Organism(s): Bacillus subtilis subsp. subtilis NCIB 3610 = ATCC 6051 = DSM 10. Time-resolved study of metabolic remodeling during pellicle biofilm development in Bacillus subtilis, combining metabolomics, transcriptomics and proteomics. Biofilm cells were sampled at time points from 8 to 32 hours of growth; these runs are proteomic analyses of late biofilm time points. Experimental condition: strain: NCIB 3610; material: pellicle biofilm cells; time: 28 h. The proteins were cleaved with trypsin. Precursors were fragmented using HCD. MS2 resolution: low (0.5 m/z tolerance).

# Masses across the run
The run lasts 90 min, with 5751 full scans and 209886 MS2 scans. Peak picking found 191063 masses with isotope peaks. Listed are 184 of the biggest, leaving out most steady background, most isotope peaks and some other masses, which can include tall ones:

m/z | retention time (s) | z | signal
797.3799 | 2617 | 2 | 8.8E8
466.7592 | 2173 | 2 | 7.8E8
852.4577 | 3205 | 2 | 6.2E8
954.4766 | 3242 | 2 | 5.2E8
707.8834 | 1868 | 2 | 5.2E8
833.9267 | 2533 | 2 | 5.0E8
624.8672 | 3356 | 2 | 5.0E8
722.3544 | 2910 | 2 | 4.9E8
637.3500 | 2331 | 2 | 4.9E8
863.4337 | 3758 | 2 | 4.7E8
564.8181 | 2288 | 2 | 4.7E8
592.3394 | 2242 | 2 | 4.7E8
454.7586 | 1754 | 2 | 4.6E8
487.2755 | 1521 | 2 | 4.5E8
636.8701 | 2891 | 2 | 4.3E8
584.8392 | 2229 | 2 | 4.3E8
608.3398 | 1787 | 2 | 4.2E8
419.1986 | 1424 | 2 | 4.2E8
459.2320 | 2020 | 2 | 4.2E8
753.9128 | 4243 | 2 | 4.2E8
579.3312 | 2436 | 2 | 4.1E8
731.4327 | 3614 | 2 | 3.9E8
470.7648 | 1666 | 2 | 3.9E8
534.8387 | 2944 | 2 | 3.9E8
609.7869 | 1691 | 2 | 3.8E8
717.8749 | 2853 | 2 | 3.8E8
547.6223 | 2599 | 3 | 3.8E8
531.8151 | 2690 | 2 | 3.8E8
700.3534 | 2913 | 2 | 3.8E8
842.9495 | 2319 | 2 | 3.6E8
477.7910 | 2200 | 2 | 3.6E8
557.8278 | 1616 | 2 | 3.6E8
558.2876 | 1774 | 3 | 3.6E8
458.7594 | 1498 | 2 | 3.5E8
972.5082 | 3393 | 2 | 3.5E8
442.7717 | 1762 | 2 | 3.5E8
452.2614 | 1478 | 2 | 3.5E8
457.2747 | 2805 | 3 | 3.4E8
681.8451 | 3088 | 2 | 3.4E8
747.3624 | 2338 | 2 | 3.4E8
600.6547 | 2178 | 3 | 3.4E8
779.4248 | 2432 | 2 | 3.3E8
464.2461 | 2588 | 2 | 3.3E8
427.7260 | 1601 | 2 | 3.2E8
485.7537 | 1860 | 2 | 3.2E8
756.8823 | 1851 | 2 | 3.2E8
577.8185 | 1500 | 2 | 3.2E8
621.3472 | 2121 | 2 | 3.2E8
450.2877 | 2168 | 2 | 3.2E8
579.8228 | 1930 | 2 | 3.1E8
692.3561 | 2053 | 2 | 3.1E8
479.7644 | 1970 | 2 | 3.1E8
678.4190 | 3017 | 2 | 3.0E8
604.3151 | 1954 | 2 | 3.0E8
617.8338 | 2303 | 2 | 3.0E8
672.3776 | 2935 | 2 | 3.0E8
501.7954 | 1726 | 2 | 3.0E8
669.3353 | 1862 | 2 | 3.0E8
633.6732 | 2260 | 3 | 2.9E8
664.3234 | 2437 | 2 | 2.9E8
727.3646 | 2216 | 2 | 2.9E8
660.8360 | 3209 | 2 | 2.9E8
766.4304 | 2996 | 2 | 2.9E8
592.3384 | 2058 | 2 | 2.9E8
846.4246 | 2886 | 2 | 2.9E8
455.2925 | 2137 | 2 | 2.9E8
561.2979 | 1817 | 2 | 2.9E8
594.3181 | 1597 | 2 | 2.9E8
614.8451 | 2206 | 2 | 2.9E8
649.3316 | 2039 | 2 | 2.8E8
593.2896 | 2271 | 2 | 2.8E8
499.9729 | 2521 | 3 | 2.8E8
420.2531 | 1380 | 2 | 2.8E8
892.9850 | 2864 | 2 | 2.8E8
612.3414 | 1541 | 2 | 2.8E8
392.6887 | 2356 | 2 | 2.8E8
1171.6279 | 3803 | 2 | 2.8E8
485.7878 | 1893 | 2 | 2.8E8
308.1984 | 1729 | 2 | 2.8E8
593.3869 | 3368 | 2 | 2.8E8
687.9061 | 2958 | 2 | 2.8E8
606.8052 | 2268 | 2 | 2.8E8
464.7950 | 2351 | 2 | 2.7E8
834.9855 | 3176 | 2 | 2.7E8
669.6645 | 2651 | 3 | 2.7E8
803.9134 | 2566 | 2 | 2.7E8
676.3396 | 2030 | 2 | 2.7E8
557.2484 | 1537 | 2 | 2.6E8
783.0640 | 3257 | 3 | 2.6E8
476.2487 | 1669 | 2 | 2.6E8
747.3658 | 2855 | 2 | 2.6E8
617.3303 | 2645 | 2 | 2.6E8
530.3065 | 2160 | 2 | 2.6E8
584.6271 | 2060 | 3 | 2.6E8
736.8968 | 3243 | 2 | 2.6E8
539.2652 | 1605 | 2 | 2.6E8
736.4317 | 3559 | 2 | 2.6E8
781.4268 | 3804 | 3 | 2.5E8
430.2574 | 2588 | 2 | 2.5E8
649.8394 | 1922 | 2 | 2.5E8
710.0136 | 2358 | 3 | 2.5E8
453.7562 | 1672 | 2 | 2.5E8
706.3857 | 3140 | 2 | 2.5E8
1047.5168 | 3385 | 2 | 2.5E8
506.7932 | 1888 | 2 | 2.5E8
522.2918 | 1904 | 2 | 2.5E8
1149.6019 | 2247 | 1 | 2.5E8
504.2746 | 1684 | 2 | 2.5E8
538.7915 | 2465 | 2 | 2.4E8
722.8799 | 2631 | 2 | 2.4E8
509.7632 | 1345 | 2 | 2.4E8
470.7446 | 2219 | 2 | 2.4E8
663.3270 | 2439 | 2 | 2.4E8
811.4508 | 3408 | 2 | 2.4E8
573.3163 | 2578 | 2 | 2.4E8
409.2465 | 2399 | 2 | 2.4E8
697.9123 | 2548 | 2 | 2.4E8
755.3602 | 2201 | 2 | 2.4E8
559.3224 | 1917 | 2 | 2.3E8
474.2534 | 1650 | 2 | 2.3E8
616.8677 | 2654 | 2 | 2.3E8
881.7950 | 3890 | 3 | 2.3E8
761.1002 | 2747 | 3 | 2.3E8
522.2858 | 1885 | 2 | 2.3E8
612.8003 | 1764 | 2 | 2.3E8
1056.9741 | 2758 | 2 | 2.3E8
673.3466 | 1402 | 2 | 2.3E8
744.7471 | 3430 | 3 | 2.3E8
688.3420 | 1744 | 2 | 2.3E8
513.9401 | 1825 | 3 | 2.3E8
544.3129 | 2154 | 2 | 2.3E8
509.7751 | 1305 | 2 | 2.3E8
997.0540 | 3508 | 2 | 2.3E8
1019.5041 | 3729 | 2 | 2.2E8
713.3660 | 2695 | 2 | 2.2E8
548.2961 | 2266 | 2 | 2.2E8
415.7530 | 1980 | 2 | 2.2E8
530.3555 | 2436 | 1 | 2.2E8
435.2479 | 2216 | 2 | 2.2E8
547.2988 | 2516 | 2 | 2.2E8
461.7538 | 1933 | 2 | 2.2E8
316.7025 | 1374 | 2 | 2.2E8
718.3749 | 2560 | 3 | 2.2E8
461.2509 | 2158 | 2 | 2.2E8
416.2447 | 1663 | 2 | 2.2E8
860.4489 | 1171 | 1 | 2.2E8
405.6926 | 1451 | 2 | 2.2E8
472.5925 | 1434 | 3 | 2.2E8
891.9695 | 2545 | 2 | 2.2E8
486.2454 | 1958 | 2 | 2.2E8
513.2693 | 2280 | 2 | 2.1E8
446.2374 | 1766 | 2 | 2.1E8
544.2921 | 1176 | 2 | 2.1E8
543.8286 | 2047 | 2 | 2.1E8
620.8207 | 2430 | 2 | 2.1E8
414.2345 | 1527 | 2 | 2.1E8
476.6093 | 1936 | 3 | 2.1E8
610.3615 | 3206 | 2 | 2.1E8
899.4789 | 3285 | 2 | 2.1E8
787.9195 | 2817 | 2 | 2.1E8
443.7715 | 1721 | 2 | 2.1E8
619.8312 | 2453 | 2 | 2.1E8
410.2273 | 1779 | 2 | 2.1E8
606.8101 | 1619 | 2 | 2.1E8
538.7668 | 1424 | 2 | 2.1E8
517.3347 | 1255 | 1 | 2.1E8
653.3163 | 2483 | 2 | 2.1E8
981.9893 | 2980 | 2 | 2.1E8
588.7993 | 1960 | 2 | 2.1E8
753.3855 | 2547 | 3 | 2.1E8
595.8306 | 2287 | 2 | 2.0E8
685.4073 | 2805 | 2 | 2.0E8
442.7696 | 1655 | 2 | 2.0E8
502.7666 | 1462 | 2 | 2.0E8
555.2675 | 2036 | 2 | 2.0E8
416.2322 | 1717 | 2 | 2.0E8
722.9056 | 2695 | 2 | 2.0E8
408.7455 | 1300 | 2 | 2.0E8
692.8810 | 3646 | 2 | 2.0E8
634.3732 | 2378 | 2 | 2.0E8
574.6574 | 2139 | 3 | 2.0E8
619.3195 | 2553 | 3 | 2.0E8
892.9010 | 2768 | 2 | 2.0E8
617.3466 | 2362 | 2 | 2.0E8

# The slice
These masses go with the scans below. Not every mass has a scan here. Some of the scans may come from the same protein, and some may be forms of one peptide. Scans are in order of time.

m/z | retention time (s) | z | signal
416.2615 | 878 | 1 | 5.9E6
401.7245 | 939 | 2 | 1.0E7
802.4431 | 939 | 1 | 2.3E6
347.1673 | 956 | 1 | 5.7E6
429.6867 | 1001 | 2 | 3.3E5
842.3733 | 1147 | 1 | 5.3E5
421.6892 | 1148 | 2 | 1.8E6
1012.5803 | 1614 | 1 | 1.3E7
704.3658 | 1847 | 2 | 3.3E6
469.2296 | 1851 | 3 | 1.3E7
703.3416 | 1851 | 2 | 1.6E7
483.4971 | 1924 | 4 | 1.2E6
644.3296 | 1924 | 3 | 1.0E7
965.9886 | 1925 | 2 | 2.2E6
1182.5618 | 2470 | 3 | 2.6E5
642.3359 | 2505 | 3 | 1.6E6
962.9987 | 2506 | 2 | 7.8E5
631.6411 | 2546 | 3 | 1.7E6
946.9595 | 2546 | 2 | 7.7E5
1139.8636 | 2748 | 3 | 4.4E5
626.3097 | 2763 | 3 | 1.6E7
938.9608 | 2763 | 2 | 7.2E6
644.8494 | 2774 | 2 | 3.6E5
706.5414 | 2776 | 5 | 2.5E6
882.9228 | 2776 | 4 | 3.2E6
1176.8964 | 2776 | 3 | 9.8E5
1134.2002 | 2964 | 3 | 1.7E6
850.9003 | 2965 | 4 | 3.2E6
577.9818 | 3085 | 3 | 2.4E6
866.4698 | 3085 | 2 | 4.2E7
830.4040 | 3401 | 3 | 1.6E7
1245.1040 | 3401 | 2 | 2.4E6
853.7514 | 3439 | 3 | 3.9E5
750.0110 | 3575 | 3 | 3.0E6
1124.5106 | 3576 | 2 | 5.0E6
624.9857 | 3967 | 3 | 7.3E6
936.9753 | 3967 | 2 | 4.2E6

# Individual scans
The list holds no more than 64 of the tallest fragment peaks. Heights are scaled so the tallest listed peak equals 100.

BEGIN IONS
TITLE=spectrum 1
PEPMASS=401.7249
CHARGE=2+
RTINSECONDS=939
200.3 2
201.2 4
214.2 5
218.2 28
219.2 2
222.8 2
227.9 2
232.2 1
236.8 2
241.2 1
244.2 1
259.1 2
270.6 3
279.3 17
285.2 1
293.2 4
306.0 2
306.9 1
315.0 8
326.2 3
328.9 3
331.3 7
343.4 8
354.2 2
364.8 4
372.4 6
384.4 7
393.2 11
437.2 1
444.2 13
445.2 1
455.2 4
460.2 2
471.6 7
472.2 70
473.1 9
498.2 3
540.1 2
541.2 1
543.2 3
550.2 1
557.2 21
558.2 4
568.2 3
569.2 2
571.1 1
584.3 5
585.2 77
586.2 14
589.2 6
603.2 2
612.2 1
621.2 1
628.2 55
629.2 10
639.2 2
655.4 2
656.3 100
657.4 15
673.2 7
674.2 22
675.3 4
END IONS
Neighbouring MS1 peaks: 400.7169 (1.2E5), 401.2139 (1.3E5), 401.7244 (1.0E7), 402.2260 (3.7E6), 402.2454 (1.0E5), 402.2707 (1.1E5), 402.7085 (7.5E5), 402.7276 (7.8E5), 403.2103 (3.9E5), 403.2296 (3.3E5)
Ranking:
* GREELAK, high, 99%
From: Aminopeptidase AmpS (ampS, P39762)
Peak identities:
y2-NH3+	201.2
b2+	214.2
y2+	218.2
b3-NH3+	326.2
y3+	331.3
b3+	343.4
a4+	444.2
b4-NH3+	455.2
y4+	460.2
b4+	472.2
b4+ 13C	473.1
b5+	585.2
b5+ 13C	586.2
b6+	656.3
b6+ 13C	657.4

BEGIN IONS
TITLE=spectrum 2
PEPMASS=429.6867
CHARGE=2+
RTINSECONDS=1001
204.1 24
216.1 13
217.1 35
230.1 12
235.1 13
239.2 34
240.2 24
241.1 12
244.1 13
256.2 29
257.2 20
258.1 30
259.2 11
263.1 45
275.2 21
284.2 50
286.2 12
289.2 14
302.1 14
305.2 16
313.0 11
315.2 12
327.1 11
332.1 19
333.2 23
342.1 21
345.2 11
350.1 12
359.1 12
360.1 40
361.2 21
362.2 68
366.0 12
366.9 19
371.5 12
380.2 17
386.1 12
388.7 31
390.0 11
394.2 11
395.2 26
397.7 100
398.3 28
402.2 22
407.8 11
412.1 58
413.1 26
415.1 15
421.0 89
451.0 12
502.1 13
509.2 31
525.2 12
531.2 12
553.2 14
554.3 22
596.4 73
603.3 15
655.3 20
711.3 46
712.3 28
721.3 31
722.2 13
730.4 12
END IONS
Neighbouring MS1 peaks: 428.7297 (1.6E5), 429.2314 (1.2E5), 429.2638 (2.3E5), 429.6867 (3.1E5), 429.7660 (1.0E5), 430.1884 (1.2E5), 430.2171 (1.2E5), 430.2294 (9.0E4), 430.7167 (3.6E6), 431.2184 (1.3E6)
Ranking:
* M[Oxidation]DSFSQK, high, 99%
From: Aminopeptidase AmpS (ampS, P39762)
Peak identities:
a2+	235.1
b2+	263.1
y2+	275.2
b3-H2O+	332.1
b3+	350.1
y3+	362.2
p-H2O++	421.0
y4+	509.2
y5+	596.4
y6+	711.3

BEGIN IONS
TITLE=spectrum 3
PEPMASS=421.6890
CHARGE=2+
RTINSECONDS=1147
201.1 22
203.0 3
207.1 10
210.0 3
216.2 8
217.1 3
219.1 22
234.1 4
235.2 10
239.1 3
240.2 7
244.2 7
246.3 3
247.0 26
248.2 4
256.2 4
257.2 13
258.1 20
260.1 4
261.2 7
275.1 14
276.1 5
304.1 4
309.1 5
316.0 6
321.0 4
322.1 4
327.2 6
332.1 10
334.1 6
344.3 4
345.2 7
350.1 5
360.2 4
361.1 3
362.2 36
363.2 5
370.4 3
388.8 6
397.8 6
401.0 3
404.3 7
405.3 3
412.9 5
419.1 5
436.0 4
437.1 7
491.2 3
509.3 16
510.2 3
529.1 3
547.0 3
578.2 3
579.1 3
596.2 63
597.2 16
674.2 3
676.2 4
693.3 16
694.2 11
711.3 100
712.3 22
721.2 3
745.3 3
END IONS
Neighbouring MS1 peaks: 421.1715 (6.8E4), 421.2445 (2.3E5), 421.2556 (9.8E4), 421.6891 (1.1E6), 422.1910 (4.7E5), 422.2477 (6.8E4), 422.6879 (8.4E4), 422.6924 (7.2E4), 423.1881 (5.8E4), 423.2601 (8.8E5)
Compared with scan 2, this peptide measures about 16.00 Da lighter. The peaks in common include that scan's y2+, y3+, y4+, y5+ and y6+. Moved by the same mass: scan 2's b2+ to 247.0, b3+ to 334.1.
Ranking:
* MDSFSQK, high, 99%
From: Aminopeptidase AmpS (ampS, P39762)
Peak identities:
a2+	219.1
b2+	247.0
y2-H2O+	257.2
y2-NH3+	258.1
y2+	275.1
b3-H2O+	316.0
b3+	334.1
y3-NH3+	345.2
y3+	362.2
y3+ 13C	363.2
y4+	509.3
y4+ 13C	510.2
y5+	596.2
y5+ 13C	597.2
y6-H2O+	693.3
y6+	711.3
y6+ 13C	712.3

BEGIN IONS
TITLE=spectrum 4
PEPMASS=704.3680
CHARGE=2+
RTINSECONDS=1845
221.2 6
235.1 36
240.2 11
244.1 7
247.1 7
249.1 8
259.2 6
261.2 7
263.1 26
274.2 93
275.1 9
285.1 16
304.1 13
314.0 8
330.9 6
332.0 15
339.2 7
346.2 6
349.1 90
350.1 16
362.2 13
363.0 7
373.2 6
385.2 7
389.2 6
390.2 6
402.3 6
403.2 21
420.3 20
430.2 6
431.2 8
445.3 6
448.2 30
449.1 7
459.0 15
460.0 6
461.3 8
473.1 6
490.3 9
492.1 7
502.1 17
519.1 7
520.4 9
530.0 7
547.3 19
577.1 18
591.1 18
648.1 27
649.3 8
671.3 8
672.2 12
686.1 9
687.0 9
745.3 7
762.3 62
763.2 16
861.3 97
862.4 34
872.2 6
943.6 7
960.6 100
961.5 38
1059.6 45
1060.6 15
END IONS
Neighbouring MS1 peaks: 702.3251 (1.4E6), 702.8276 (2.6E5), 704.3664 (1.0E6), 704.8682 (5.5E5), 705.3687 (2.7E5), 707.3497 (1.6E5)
Ranking:
* GQYVVVNASTDVR, high, 99%
From: Aminopeptidase AmpS (ampS, P39762)
Peak identities:
y2+	274.2
b3-NH3+	332.0
b3+	349.1
b3+ 13C	350.1
y3+	389.2
a4+	420.3
b4-H2O+	430.2
b4-NH3+ or y8++	431.2
b4+	448.2
b4+ 13C	449.1
y4-NH3+	473.1
y4+	490.3
b5+	547.3
y5+	577.1
y6+	648.1
y6+ 13C	649.3
y7-NH3+	745.3
y7+	762.3
y7+ 13C	763.2
y8+	861.3
y8+ 13C	862.4
y9+	960.6
y9+ 13C	961.5
y10+	1059.6
y10+ 13C	1060.6

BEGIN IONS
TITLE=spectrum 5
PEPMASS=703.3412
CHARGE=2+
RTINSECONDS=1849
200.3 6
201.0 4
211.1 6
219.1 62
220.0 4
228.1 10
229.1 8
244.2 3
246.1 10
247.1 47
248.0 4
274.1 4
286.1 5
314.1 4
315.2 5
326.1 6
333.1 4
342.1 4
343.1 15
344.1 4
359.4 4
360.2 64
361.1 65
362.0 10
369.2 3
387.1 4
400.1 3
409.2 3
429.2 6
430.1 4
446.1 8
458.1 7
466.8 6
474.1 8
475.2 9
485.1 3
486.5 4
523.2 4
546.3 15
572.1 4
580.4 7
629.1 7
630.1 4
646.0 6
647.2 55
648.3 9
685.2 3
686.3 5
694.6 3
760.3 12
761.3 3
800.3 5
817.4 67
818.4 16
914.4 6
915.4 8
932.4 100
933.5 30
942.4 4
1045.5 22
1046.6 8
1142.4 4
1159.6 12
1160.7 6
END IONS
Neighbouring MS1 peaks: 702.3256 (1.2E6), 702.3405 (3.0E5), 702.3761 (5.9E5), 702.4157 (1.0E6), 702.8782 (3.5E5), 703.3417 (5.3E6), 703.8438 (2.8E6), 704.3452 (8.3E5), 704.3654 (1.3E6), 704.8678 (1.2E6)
Ranking:
* DMNIDGITADGKR, high, 99%
From: Aminopeptidase AmpS (ampS, P39762)
Peak identities:
a2+	219.1
b2+	247.1
y2-NH3+	286.1
a3+	333.1
y3-H2O+	342.1
b3-H2O+	343.1
y3+	360.2
b3+	361.1
b3+ 13C	362.0
y8++	409.2
a4+	446.1
y9++	466.8
b4+	474.1
y4+	475.2
y10++	523.2
y5+	546.3
b5-NH3+	572.1
y11++	580.4
b6-NH3+	629.1
b6-NH3+ 13C	630.1
y6+	647.2
y6+ 13C	648.3
y7+	760.3
y7+ 13C	761.3
y8-NH3+	800.3
y8+	817.4
y8+ 13C	818.4
y9-NH3+	915.4
y9+	932.4
y9+ 13C	933.5
y10+	1045.5
y10+ 13C	1046.6
y11+	1159.6
y11+ 13C	1160.7

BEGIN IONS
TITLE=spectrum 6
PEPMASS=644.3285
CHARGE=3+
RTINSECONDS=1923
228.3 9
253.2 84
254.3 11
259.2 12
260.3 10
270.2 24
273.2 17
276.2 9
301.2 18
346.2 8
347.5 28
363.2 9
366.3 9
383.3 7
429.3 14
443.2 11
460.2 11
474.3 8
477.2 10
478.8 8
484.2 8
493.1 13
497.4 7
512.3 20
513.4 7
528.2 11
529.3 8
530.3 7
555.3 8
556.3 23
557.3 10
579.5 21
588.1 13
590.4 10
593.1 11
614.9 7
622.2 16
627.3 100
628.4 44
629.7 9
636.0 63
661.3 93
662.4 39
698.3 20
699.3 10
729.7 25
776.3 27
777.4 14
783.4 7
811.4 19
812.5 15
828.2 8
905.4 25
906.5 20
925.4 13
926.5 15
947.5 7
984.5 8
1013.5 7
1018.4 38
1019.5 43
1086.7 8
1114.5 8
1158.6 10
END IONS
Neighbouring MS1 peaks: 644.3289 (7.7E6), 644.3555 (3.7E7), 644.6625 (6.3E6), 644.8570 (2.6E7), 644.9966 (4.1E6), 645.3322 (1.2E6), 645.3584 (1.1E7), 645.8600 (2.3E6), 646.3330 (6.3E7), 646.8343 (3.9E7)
Ranking:
* HYAALHYQAEGTDLTIK, high, 99%
From: Aminopeptidase AmpS (ampS, P39762)
Peak identities:
a2+	273.2
b2+	301.2
b6++	347.5
b4+	443.2
b8++	493.1
b9++ or a5+	528.2
b5+	556.3
b5+ 13C	557.3
b13++	729.7
y9+	947.5
b8+	984.5

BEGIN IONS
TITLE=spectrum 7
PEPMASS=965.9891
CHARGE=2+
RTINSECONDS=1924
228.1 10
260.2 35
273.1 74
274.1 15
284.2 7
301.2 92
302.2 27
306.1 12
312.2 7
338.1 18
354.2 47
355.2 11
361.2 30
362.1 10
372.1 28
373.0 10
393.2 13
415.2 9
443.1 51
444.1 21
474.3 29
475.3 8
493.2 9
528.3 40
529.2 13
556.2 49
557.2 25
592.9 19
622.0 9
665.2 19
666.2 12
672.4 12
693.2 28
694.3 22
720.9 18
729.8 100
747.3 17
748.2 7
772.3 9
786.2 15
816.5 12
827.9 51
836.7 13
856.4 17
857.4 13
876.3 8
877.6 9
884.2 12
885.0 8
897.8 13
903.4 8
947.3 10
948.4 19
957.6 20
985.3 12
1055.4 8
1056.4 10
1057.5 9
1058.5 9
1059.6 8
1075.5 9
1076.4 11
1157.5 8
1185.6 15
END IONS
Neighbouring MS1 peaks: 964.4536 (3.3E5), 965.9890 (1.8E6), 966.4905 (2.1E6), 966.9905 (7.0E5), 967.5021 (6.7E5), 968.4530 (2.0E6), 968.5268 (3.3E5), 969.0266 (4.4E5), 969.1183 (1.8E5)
The same neutral mass as scan 6, at another charge and at about the same time. Shared peaks include scan 6's b2+, b4+, b5+, b13++ and y9+.
Ranking:
* HYAALHYQAEGTDLTIK, high, 99%
From: Aminopeptidase AmpS (ampS, P39762)
Peak identities:
y2+	260.2
a2+	273.1
b2-NH3+	284.2
b2+	301.2
b3-H2O+	354.2
b3-H2O+ 13C	355.2
y3+	361.2
y3+ 13C	362.1
b3+	372.1
b3+ 13C	373.0
a4+	415.2
b4+	443.1
b4+ 13C	444.1
y4+	474.3
y4+ 13C	475.3
b9++ or a5+	528.3
b5+	556.2
b10++	592.9
a6+	665.2
y6-H2O+	672.4
b6+	693.2
b13++	729.8
y7+	747.3
y7+ 13C	748.2
b7+	856.4
y8+	876.3
y9+	947.3
b9+	1055.4
y10+	1075.5

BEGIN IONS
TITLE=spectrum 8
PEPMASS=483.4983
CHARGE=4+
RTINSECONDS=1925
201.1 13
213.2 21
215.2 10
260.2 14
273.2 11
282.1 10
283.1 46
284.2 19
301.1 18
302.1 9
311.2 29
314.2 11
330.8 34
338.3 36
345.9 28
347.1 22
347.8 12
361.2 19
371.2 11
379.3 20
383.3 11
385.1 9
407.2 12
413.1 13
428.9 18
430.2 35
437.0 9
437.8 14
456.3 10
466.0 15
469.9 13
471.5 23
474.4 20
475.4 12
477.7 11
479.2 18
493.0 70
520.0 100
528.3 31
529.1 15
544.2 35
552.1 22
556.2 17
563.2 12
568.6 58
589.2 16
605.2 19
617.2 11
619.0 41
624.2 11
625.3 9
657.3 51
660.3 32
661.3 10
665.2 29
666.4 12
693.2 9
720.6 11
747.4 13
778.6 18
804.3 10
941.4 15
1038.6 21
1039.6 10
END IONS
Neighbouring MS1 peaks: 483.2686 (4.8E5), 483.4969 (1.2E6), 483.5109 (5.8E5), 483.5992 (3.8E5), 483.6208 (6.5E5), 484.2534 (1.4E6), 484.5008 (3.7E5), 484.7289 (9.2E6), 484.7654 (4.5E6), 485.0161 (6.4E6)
Same neutral mass as scan 6, at another charge and at about the same time. The peaks in common include that scan's b2+, b5+ and b8++.
Ranking:
* HYAALHYQAEGTDLTIK, high, 99%
From: Aminopeptidase AmpS (ampS, P39762)
Peak identities:
y2+	260.2
a2+	273.2
b2-H2O+	283.1
b2+	301.1
y6++	345.9
y3+	361.2
b7++	428.9
y4-H2O+	456.3
y4+ or y9++	474.4
p-H2O++++	479.2
b8++	493.0
b9++	528.3
b5+	556.2
y5+	589.2
b6+	693.2
y7+	747.4

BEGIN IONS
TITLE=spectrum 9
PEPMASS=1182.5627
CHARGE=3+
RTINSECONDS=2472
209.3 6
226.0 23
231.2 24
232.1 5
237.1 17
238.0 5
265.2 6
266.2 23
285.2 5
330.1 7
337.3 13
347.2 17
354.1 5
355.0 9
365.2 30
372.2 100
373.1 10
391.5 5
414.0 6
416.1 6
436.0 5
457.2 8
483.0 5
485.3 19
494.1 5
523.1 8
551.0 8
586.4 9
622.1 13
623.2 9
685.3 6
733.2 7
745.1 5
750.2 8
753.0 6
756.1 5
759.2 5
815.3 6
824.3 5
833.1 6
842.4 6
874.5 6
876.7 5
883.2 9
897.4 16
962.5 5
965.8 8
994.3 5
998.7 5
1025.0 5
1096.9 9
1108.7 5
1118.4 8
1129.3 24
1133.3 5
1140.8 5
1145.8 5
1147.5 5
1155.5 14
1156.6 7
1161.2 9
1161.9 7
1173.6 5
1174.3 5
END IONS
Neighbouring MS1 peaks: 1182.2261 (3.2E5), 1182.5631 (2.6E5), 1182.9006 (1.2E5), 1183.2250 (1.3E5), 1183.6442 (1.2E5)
Ranking:
* KHVWAGAGSVNESGHEFMANM[Oxidation]PTEEVFTLPQK via the M+1 peak, low, 60%
* KHVWAGAGSVNESGHEFM[Oxidation]ANMPTEEVFTLPQK via the M+1 peak, very low, 20%
* KHVWAGAGSVNESGHEFMAN[Deamidated]M[Oxidation]PTEEVFTLPQK, very low, 10%
From: Aminopeptidase AmpS (ampS, P39762)
Peak identities for the first candidate:
b2+	266.2
a3+	337.3
b3-H2O+	347.2
y3-H2O+	354.1
y3-NH3+	355.0
b3+	365.2
y3+	372.2
y3+ 13C	373.1
y4+	485.3
y5+	586.4
b5+	622.1
b7+	750.2
b17++	897.4
b21++	1129.3
y10-H2O+	1173.6

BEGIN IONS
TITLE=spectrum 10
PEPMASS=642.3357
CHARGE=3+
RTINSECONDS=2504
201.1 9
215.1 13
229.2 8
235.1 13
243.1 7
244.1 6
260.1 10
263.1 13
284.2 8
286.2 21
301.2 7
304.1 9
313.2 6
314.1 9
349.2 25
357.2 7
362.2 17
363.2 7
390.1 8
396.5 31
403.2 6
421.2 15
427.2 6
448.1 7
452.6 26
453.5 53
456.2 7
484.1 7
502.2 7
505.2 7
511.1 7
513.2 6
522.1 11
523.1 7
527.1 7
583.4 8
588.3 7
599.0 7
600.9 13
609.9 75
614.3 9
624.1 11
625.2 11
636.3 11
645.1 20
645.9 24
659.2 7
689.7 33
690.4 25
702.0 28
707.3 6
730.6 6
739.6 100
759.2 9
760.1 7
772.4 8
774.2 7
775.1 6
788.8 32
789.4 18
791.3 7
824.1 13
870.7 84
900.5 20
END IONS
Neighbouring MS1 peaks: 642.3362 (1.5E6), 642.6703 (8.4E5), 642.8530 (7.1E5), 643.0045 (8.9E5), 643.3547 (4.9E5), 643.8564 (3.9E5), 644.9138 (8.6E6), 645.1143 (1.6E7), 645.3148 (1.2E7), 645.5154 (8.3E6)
Compared with scan 4, this peptide measures about 517.26 Da heavier. The peaks in common include scan 4's b3+ and b4+. Moved by the same mass: that scan's y2+ to 791.3 (y6+ here).
Ranking:
* GQYVVVNASTDVRDFVR, high, 99%
From: Aminopeptidase AmpS (ampS, P39762)
Peak identities:
b3+	349.2
y6++	396.5
y3-H2O+	403.2
y3+	421.2
b4+	448.1
y10++	583.4
p-H2O+++	636.3
y12++	689.7
y13++	739.6
y14++	788.8
y6+	791.3
y15++	870.7

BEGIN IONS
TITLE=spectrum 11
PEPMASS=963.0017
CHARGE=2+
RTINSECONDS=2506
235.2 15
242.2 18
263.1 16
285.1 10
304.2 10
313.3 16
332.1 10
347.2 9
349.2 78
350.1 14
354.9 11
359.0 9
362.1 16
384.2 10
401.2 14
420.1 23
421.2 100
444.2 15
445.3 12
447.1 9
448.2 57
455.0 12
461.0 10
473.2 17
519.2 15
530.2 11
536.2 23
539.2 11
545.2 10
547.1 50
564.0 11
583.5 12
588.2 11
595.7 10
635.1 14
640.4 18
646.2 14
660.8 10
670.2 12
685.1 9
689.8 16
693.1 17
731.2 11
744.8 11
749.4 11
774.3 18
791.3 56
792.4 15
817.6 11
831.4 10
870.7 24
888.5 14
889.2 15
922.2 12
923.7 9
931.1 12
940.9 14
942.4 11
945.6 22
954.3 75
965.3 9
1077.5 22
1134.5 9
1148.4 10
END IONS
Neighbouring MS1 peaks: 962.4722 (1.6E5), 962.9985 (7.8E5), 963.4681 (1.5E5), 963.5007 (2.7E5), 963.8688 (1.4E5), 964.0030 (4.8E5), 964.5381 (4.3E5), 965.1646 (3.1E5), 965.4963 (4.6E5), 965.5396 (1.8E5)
Same neutral mass as scan 10, at another charge and at about the same time. Shared peaks include that scan's b3+, b4+, y3+, y6+, y10++ and y12++.
Ranking:
* GQYVVVNASTDVRDFVR, high, 99%
From: Aminopeptidase AmpS (ampS, P39762)
Peak identities:
b3-NH3+	332.1
b3+	349.2
b3+ 13C	350.1
a4+	420.1
y3+	421.2
b4+	448.2
a5+ or y4-NH3+	519.2
b5-NH3+	530.2
y4+	536.2
b5+	547.1
y10++	583.5
y11++	640.4
b6+	646.2
y12++	689.8
y6+	791.3
y6+ 13C	792.4
b8+	831.4
p-H2O++	954.3
b11+	1134.5

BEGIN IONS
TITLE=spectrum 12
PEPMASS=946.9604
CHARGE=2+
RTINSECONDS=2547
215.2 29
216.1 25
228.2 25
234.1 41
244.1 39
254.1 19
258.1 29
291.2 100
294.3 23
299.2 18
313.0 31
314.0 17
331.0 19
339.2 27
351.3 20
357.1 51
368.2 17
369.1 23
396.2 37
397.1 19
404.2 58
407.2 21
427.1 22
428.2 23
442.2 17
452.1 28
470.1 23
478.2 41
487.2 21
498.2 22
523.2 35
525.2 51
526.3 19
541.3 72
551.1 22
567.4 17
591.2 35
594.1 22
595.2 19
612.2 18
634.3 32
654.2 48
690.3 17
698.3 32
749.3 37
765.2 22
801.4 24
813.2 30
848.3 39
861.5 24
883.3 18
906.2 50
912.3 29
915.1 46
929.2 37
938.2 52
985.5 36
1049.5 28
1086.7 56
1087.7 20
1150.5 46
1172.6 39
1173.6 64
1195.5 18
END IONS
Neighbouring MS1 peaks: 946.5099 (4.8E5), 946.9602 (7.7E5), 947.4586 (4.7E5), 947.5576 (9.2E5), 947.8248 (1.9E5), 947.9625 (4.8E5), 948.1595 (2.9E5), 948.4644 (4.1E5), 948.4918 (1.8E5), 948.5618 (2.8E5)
Ranking:
* EGLNESITHVDFM[Oxidation]IGSK, high, 99%
From: Aminopeptidase AmpS (ampS, P39762)
Peak identities:
y2+	234.1
y3+	291.2
b4-H2O+	396.2
y4+	404.2
b5-H2O+ or y9++	525.2
b6-H2O+	612.2
y6+	698.3
y7+	813.2
y8+	912.3
p-H2O++	938.2
y9+	1049.5
y10+	1150.5
b11+	1195.5

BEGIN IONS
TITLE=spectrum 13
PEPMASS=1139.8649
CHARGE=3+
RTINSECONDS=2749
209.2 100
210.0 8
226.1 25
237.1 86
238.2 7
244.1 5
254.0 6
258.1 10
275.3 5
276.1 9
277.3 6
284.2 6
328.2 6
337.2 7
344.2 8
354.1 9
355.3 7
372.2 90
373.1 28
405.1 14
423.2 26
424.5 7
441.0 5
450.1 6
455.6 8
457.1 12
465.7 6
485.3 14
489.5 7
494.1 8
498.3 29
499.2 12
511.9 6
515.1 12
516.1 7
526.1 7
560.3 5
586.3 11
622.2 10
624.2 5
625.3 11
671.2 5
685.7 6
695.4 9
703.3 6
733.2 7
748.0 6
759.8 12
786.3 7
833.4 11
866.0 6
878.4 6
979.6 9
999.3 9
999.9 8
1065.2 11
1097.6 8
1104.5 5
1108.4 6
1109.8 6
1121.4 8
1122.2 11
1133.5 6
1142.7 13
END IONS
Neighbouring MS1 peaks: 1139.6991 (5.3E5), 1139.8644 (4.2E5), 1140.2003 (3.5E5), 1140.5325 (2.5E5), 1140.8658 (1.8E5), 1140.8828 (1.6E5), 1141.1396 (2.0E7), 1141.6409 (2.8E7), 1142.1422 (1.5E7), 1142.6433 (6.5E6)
Ranking:
* HVWAGAGSVNESGHEFM[Oxidation]ANMPTEEVFTLPQK via the M+1 peak, low, 60%
* HVWAGAGSVNESGHEFMANM[Oxidation]PTEEVFTLPQK via the M+1 peak, very low, 35%
The peaks do not settle the modification site.
From: Aminopeptidase AmpS (ampS, P39762)
Peak identities for the first candidate:
a2+	209.2
b2+	237.1
y2-NH3+	258.1
y2+	275.3
b5++	276.1
y3-H2O+	354.1
y3+	372.2
y3+ 13C	373.1
b3-H2O+	405.1
b3+	423.2
y4+	485.3
b4+	494.1
y5+	586.3
b6+	622.2
b14++	695.4
b15++	759.8
b16++	833.4
b10+	979.6
b19++	999.3
b20++	1065.2
b11+	1108.4

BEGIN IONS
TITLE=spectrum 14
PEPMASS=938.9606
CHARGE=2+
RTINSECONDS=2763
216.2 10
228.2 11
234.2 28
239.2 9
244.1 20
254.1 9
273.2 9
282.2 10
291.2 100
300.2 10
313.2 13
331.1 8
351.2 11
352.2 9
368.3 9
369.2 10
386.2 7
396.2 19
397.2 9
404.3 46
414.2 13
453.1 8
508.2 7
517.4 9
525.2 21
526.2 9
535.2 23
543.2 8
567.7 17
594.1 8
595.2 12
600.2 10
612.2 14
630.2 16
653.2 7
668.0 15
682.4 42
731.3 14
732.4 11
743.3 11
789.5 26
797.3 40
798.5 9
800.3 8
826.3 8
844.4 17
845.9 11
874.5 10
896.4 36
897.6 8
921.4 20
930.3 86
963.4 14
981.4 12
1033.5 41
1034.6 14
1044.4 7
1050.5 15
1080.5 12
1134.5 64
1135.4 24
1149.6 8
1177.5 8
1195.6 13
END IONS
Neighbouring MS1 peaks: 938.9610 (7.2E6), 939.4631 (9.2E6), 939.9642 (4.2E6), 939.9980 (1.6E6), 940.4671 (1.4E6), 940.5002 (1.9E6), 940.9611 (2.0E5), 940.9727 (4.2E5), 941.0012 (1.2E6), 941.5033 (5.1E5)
Against scan 12, this peptide measures about 16.00 Da lighter. The peaks in common include scan 12's b11+, y2+, y3+ and y4+. Shifted by that mass: scan 12's y6+ to 682.4, y7+ to 797.3, y8+ to 896.4, y9+ to 1033.5, y10+ to 1134.5.
Ranking:
* EGLNESITHVDFMIGSK, high, 99%
From: Aminopeptidase AmpS (ampS, P39762)
Peak identities:
y2+	234.2
b3-H2O+	282.2
y3+	291.2
b3+	300.2
b4-H2O+	396.2
y4+	404.3
b4+	414.2
y9-H2O++	508.2
y9++	517.4
b5-H2O+	525.2
y5+	535.2
b5+	543.2
b6-H2O+	612.2
b6+	630.2
y12++	668.0
y6+	682.4
b7+	743.3
y14++	789.5
y7+	797.3
y7+ 13C	798.5
b8-H2O+	826.3
b8+	844.4
y15++	845.9
y16++	874.5
y8+	896.4
y8+ 13C	897.6
p-H2O++	930.3
b9-H2O+	963.4
b9+	981.4
y9+	1033.5
y9+ 13C	1034.6
b10+	1080.5
y10+	1134.5
y10+ 13C	1135.4
b11-H2O+	1177.5
b11+	1195.6

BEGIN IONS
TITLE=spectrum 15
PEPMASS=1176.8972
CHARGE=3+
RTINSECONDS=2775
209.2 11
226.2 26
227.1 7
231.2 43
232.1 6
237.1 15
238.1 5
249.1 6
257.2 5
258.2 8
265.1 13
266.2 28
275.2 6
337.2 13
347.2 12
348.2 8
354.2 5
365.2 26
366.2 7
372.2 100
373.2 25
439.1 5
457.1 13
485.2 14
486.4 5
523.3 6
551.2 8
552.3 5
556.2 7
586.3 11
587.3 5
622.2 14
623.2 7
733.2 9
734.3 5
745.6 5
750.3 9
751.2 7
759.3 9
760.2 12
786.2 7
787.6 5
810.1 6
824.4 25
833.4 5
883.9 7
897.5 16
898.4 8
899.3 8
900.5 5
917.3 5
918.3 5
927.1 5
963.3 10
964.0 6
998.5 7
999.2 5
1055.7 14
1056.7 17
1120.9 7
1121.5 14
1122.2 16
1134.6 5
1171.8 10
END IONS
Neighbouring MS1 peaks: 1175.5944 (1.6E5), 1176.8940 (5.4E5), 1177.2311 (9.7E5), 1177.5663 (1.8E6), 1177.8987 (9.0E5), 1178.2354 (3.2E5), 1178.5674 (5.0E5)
Ranking:
* KHVWAGAGSVNESGHEFMANMPTEEVFTLPQK, high, 99%
From: Aminopeptidase AmpS (ampS, P39762)
Peak identities:
b2-NH3+	249.1
y2-H2O+	257.2
b2+	266.2
y2+	275.2
a3+	337.2
b3-H2O+	347.2
y3-H2O+	354.2
b3+	365.2
b3+ 13C	366.2
y3+	372.2
y3+ 13C	373.2
y4+	485.2
y4+ 13C	486.4
b4+	551.2
y5+	586.3
y5+ 13C	587.3
b5+	622.2
b5+ 13C	623.2
y6+ or b7-NH3+	733.2
b7+	750.3
b16++	824.4
b17++	897.5
b18++	963.3
b19++	998.5
b20++ or y29+++	1055.7
b21++	1121.5

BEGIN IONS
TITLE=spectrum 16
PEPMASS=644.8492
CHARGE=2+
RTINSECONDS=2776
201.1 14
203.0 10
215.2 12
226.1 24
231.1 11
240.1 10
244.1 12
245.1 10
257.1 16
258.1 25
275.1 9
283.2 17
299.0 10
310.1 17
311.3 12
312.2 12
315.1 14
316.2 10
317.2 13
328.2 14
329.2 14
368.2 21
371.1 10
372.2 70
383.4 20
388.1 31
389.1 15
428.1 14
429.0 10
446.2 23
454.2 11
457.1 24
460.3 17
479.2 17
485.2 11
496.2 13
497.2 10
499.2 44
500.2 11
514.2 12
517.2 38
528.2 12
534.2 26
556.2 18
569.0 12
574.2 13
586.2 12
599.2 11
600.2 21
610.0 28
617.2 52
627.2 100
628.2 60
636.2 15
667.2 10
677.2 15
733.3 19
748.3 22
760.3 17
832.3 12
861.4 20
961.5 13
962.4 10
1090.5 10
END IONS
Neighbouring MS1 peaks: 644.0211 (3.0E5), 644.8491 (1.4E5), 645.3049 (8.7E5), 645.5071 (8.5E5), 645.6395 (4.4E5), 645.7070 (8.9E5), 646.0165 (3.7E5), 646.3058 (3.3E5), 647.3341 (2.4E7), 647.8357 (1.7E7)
Against scan 15, this peptide measures about 2239.99 Da lighter. The peaks in common include that scan's y2+, y3+, y4+ and y5+.
Ranking:
* PTEEVFTLPQK, fairly high, 90%
From: Aminopeptidase AmpS (ampS, P39762)
Peak identities:
y2-H2O+	257.1
y2-NH3+	258.1
y2+	275.1
b3-H2O+	310.1
b3+	328.2
y3+	372.2
b4+	457.1
y4+	485.2
b5+	556.2
y5+	586.2
y6+	733.3
y7+	832.3
y8+	961.5
y8+ 13C	962.4
y9+	1090.5

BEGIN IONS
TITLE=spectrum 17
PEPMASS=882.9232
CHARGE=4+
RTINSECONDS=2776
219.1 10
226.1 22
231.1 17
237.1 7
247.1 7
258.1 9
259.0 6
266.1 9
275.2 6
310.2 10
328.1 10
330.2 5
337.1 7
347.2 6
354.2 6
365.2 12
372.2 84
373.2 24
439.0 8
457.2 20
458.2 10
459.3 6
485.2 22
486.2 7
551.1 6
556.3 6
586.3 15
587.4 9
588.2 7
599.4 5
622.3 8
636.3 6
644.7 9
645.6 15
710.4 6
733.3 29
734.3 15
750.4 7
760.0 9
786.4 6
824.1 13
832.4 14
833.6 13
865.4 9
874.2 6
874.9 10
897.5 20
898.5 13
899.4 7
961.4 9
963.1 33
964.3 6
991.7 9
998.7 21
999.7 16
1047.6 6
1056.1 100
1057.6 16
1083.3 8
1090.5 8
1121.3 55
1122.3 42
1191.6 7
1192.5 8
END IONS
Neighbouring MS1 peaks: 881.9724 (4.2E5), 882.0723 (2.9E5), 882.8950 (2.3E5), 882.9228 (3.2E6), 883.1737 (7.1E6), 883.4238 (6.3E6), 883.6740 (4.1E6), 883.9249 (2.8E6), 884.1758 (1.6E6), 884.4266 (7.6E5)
Same neutral mass as scan 15, at another charge and at about the same time. Recurring here: scan 15's b17++, b18++, b19++, b21++, y2+, y3+, y4+ and y5+.
Ranking:
* KHVWAGAGSVNESGHEFMANMPTEEVFTLPQK, high, 99%
From: Aminopeptidase AmpS (ampS, P39762)
Peak identities:
y2-NH3+	258.1
b2+	266.1
y2+	275.2
a3+	337.1
b3-H2O+	347.2
y3-H2O+	354.2
b3+	365.2
y3+	372.2
y3+ 13C	373.2
y4+	485.2
y4+ 13C	486.2
b4+	551.1
y5+	586.3
b5+	622.3
y11++	644.7
y12++	710.4
y6+	733.3
y6+ 13C	734.3
b7+	750.4
b16++	824.1
y7+	832.4
b17++	897.5
y8+	961.4
b18++	963.1
b19++	998.7
y9+	1090.5
b21++	1121.3
y10+	1191.6

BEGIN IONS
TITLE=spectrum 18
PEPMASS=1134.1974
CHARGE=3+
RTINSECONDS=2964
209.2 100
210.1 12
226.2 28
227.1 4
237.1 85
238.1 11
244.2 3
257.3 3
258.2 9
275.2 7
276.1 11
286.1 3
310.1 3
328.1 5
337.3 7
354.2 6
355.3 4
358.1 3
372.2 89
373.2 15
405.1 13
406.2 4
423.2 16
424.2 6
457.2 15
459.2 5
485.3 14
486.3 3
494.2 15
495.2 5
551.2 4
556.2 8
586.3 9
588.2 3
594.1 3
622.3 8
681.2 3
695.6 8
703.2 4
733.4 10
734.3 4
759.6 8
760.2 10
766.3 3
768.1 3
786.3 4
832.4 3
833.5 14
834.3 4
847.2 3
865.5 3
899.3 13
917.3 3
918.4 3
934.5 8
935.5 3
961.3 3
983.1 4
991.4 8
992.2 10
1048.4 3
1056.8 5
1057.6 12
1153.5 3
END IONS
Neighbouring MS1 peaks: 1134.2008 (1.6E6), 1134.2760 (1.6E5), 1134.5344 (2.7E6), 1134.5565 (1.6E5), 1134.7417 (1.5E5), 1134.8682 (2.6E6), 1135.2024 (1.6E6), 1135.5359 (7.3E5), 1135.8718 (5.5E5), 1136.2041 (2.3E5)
Relative to scan 17, the neutral mass is about 128.09 Da lighter. Shared peaks include that scan's y2+, y3+, y4+, y5+ and y6+. Shifted by that mass, divided by the ion's charge: scan 17's b3+ to 237.1 (b2+ here), b4+ to 423.2 (b3+ here), b5+ to 494.2 (b4+ here), b7+ to 622.3 (b6+ here), b16++ to 760.2 (b15++ here).
Ranking:
* HVWAGAGSVNESGHEFMANMPTEEVFTLPQK, high, 99%
From: Aminopeptidase AmpS (ampS, P39762)
Peak identities:
a2+	209.2
b2+	237.1
y2-NH3+	258.2
y2+	275.2
b5++	276.1
y3-H2O+	354.2
y3+	372.2
y3+ 13C	373.2
b3+	423.2
b3+ 13C	424.2
y4+	485.3
y4+ 13C	486.3
b4+	494.2
b4+ 13C	495.2
b5+	551.2
y5+	586.3
b6+	622.3
y6+	733.4
y6+ 13C	734.3
b15++	760.2
b8+	766.3
b16++	833.5
b9+	865.5
b17++	899.3
b18++	934.5
b19++	991.4

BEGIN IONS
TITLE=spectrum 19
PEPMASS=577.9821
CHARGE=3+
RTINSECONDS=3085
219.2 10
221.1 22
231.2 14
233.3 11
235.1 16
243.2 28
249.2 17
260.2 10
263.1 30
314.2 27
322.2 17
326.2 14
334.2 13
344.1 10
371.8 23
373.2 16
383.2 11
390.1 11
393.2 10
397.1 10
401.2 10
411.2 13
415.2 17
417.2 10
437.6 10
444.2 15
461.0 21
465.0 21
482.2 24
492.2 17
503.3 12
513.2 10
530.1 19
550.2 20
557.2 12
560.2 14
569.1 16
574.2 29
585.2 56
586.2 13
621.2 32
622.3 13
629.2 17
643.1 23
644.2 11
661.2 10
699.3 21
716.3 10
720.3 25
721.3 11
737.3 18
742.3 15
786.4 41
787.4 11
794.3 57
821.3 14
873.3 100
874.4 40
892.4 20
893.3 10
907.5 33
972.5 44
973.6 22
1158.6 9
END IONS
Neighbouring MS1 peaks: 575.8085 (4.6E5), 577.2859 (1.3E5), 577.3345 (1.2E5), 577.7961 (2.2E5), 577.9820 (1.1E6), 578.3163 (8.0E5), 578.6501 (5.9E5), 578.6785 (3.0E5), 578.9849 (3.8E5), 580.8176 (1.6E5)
Ranking:
* NGAAFISVVSSNPDLLK, high, 99%
From: Aminopeptidase AmpS (ampS, P39762)
Peak identities:
b3+ or y2-NH3+	243.2
y2+	260.2
b4+	314.2
b8-H2O++	371.8
y3+	373.2
y8++	437.6
b5-NH3+	444.2
b5+	461.0
b6-NH3+	557.2
b6+ or b12++	574.2
y5+	585.2
y5+ 13C	586.2
b7+	661.2
y6+	699.3
y7+	786.4
y7+ 13C	787.4
y8+	873.3
y8+ 13C	874.4
y9+	972.5
y9+ 13C	973.6
y11+	1158.6

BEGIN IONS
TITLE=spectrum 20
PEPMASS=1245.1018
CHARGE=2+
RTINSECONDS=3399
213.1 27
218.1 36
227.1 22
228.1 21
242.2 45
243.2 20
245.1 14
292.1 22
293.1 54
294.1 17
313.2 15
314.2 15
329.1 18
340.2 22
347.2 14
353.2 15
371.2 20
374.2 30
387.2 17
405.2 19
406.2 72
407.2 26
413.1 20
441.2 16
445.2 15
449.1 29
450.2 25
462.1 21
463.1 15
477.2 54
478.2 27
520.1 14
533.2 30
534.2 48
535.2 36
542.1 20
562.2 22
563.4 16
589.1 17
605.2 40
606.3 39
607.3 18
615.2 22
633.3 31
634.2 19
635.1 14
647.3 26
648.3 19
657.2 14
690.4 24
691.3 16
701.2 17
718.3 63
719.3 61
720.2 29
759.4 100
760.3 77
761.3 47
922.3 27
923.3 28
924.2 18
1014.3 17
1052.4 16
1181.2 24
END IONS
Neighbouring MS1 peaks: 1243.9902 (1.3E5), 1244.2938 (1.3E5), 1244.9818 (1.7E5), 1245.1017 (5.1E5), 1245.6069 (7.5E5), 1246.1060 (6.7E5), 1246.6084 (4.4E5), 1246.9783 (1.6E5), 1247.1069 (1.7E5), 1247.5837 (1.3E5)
Ranking:
* LKYELAPFEAFEEYPEWEAK, high, 99%
From: Aminopeptidase AmpS (ampS, P39762)
Peak identities:
y2+	218.1
b2+	242.2
y3-H2O+	329.1
y3+	347.2
b3-H2O+	387.2
b3+	405.2
y4+	533.2
b4+	534.2
b5+	647.3
a6+	690.4
b6+	718.3
y6+	759.4
y7+	922.3

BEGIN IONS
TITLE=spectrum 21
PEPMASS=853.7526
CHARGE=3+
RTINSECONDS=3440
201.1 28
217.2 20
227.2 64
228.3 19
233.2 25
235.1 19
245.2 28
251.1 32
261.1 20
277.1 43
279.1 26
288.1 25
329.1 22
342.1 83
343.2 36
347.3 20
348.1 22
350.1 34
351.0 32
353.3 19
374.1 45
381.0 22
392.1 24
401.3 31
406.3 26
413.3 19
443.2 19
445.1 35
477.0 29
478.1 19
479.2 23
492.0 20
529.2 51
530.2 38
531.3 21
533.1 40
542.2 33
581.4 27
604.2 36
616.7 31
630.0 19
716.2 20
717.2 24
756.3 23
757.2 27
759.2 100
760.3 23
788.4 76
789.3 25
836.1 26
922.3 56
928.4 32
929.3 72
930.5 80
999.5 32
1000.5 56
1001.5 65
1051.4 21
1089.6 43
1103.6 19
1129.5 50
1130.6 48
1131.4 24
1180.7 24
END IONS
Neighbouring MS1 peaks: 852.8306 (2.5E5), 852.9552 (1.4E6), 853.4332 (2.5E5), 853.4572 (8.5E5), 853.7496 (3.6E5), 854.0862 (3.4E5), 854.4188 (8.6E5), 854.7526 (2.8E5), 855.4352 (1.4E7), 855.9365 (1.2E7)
Against scan 20, this peptide measures about 70.05 Da heavier. Recurring here: scan 20's y4+, y6+ and y7+. Shifted by that mass: that scan's b4+ to 604.2, b5+ to 717.2, b6+ to 788.4.
Ranking:
* LK[Butyryl]YELAPFEAFEEYPEWEAK, fairly high, 85%
From: Aminopeptidase AmpS (ampS, P39762)
Peak identities:
y3-H2O+	329.1
b7++	443.2
y4+	533.1
b9++	581.4
b4+	604.2
b10++	616.7
b5+	717.2
y6+	759.2
y6+ 13C	760.3
b6+	788.4
b6+ 13C	789.3
y7+	922.3
y8+	1051.4

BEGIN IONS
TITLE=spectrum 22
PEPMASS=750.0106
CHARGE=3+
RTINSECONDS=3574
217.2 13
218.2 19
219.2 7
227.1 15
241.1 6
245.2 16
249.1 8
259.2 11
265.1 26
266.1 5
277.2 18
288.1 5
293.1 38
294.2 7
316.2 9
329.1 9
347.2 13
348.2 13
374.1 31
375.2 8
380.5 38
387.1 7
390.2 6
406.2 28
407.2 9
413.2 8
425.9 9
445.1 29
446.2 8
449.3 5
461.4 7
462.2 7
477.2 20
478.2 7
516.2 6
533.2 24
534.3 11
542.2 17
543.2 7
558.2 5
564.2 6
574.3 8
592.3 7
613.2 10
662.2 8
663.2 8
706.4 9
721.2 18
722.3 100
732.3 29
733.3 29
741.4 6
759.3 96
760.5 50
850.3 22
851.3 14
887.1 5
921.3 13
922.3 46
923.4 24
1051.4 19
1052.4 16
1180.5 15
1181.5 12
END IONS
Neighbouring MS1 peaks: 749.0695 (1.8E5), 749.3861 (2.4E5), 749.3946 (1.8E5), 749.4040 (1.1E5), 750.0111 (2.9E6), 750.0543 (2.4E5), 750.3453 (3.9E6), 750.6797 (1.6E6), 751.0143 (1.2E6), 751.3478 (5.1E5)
Against scan 20, this peptide measures about 241.18 Da lighter. The peaks in common include that scan's y2+, y3+, y4+, y6+ and y7+. Shifted by that mass: scan 20's b4+ to 293.1 (b2+ here), b5+ to 406.2 (b3+ here), b6+ to 477.2 (b4+ here).
Ranking:
* YELAPFEAFEEYPEWEAK, high, 99%
From: Aminopeptidase AmpS (ampS, P39762)
Peak identities:
y2+	218.2
a2+	265.1
b2+	293.1
y3-H2O+	329.1
y3+	347.2
y6++	380.5
b3+	406.2
b3+ 13C	407.2
b7++	425.9
a4+	449.3
b4+	477.2
b4+ 13C	478.2
y4-NH3+	516.2
y4+	533.2
y4+ 13C	534.3
b5+	574.3
y5+	662.2
b6+	721.2
y6-H2O+	741.4
y6+	759.3
b7+	850.3
b7+ 13C	851.3
b8+	921.3
y7+	922.3
y7+ 13C	923.4
y8+	1051.4
y8+ 13C	1052.4
y9+	1180.5
y9+ 13C	1181.5

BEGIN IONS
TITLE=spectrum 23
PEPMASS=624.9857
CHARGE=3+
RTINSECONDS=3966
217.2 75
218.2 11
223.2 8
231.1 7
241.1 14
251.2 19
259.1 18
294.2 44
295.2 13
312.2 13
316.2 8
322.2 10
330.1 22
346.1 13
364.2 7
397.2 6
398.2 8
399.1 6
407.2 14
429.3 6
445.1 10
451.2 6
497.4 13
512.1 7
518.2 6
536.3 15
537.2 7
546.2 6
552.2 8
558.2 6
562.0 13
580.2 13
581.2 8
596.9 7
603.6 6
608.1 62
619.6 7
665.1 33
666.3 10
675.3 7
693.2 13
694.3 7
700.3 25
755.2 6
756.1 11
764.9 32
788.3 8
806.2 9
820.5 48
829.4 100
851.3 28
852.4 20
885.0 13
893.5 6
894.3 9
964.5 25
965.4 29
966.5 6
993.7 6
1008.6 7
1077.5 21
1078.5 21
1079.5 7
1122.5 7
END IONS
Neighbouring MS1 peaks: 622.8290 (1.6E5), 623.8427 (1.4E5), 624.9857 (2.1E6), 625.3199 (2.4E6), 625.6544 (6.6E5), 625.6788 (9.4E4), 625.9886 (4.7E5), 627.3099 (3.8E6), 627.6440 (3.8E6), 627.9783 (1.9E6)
Ranking:
* SEEEAIHLLWEEIFK, high, 99%
From: Aminopeptidase AmpS (ampS, P39762)
Peak identities:
b2+	217.2
y2+	294.2
b6++	330.1
b3+	346.1
y3+	407.2
y4+	536.3
y4+ 13C	537.2
b5+	546.2
y9++	608.1
y11++	700.3
y12++	764.9
y13++	829.4
y6+	851.3
y14++	893.5
y7+	964.5
y8+	1077.5

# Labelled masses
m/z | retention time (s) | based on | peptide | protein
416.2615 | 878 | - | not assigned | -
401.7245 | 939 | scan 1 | GREELAK | ampS
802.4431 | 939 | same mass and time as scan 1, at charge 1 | GREELAK | ampS
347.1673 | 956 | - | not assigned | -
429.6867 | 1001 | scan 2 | M[Oxidation]DSFSQK | ampS
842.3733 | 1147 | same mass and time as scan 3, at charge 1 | MDSFSQK | ampS
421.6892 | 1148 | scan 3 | MDSFSQK | ampS
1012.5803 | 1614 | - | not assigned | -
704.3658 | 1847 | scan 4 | GQYVVVNASTDVR | ampS
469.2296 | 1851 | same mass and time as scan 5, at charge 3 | DMNIDGITADGKR | ampS
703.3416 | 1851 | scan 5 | DMNIDGITADGKR | ampS
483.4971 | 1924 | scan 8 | HYAALHYQAEGTDLTIK | ampS
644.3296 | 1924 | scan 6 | HYAALHYQAEGTDLTIK | ampS
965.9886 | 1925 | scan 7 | HYAALHYQAEGTDLTIK | ampS
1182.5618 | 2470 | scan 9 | KHVWAGAGSVNESGHEFMANM[Oxidation]PTEEVFTLPQK via the M+1 peak (modification uncertain) | ampS
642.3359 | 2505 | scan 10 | GQYVVVNASTDVRDFVR | ampS
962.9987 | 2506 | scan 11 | GQYVVVNASTDVRDFVR | ampS
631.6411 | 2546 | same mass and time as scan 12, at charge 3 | EGLNESITHVDFM[Oxidation]IGSK | ampS
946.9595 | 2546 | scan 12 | EGLNESITHVDFM[Oxidation]IGSK | ampS
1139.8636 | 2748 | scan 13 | HVWAGAGSVNESGHEFM[Oxidation]ANMPTEEVFTLPQK via the M+1 peak (site uncertain) | ampS
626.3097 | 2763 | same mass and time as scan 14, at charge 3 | EGLNESITHVDFMIGSK | ampS
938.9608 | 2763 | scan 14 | EGLNESITHVDFMIGSK | ampS
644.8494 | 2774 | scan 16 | PTEEVFTLPQK | ampS
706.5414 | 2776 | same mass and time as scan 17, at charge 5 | KHVWAGAGSVNESGHEFMANMPTEEVFTLPQK | ampS
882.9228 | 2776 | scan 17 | KHVWAGAGSVNESGHEFMANMPTEEVFTLPQK | ampS
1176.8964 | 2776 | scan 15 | KHVWAGAGSVNESGHEFMANMPTEEVFTLPQK | ampS
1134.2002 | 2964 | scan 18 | HVWAGAGSVNESGHEFMANMPTEEVFTLPQK | ampS
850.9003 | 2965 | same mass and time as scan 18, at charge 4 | HVWAGAGSVNESGHEFMANMPTEEVFTLPQK | ampS
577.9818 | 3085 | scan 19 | NGAAFISVVSSNPDLLK | ampS
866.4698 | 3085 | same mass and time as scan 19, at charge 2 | NGAAFISVVSSNPDLLK | ampS
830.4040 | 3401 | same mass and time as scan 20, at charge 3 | LKYELAPFEAFEEYPEWEAK | ampS
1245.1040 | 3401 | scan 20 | LKYELAPFEAFEEYPEWEAK | ampS
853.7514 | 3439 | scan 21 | LK[Butyryl]YELAPFEAFEEYPEWEAK | ampS
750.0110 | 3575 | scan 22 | YELAPFEAFEEYPEWEAK | ampS
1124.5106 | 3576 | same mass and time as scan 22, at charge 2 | YELAPFEAFEEYPEWEAK | ampS
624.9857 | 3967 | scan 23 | SEEEAIHLLWEEIFK | ampS
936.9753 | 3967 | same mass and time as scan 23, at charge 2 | SEEEAIHLLWEEIFK | ampS

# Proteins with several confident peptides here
- Scans 1, 2, 3, 4, 5, 6, 7, 8, 9, 10, 11, 12, 13, 14, 15, 16, 17, 18, 19, 20, 21, 22 and 23: 14 peptides of Aminopeptidase AmpS (ampS, P39762). These scans cover residues 1-7, 25-41, 67-110, 161-175, 206-222, 226-257 and 370-399 of its 410 residues.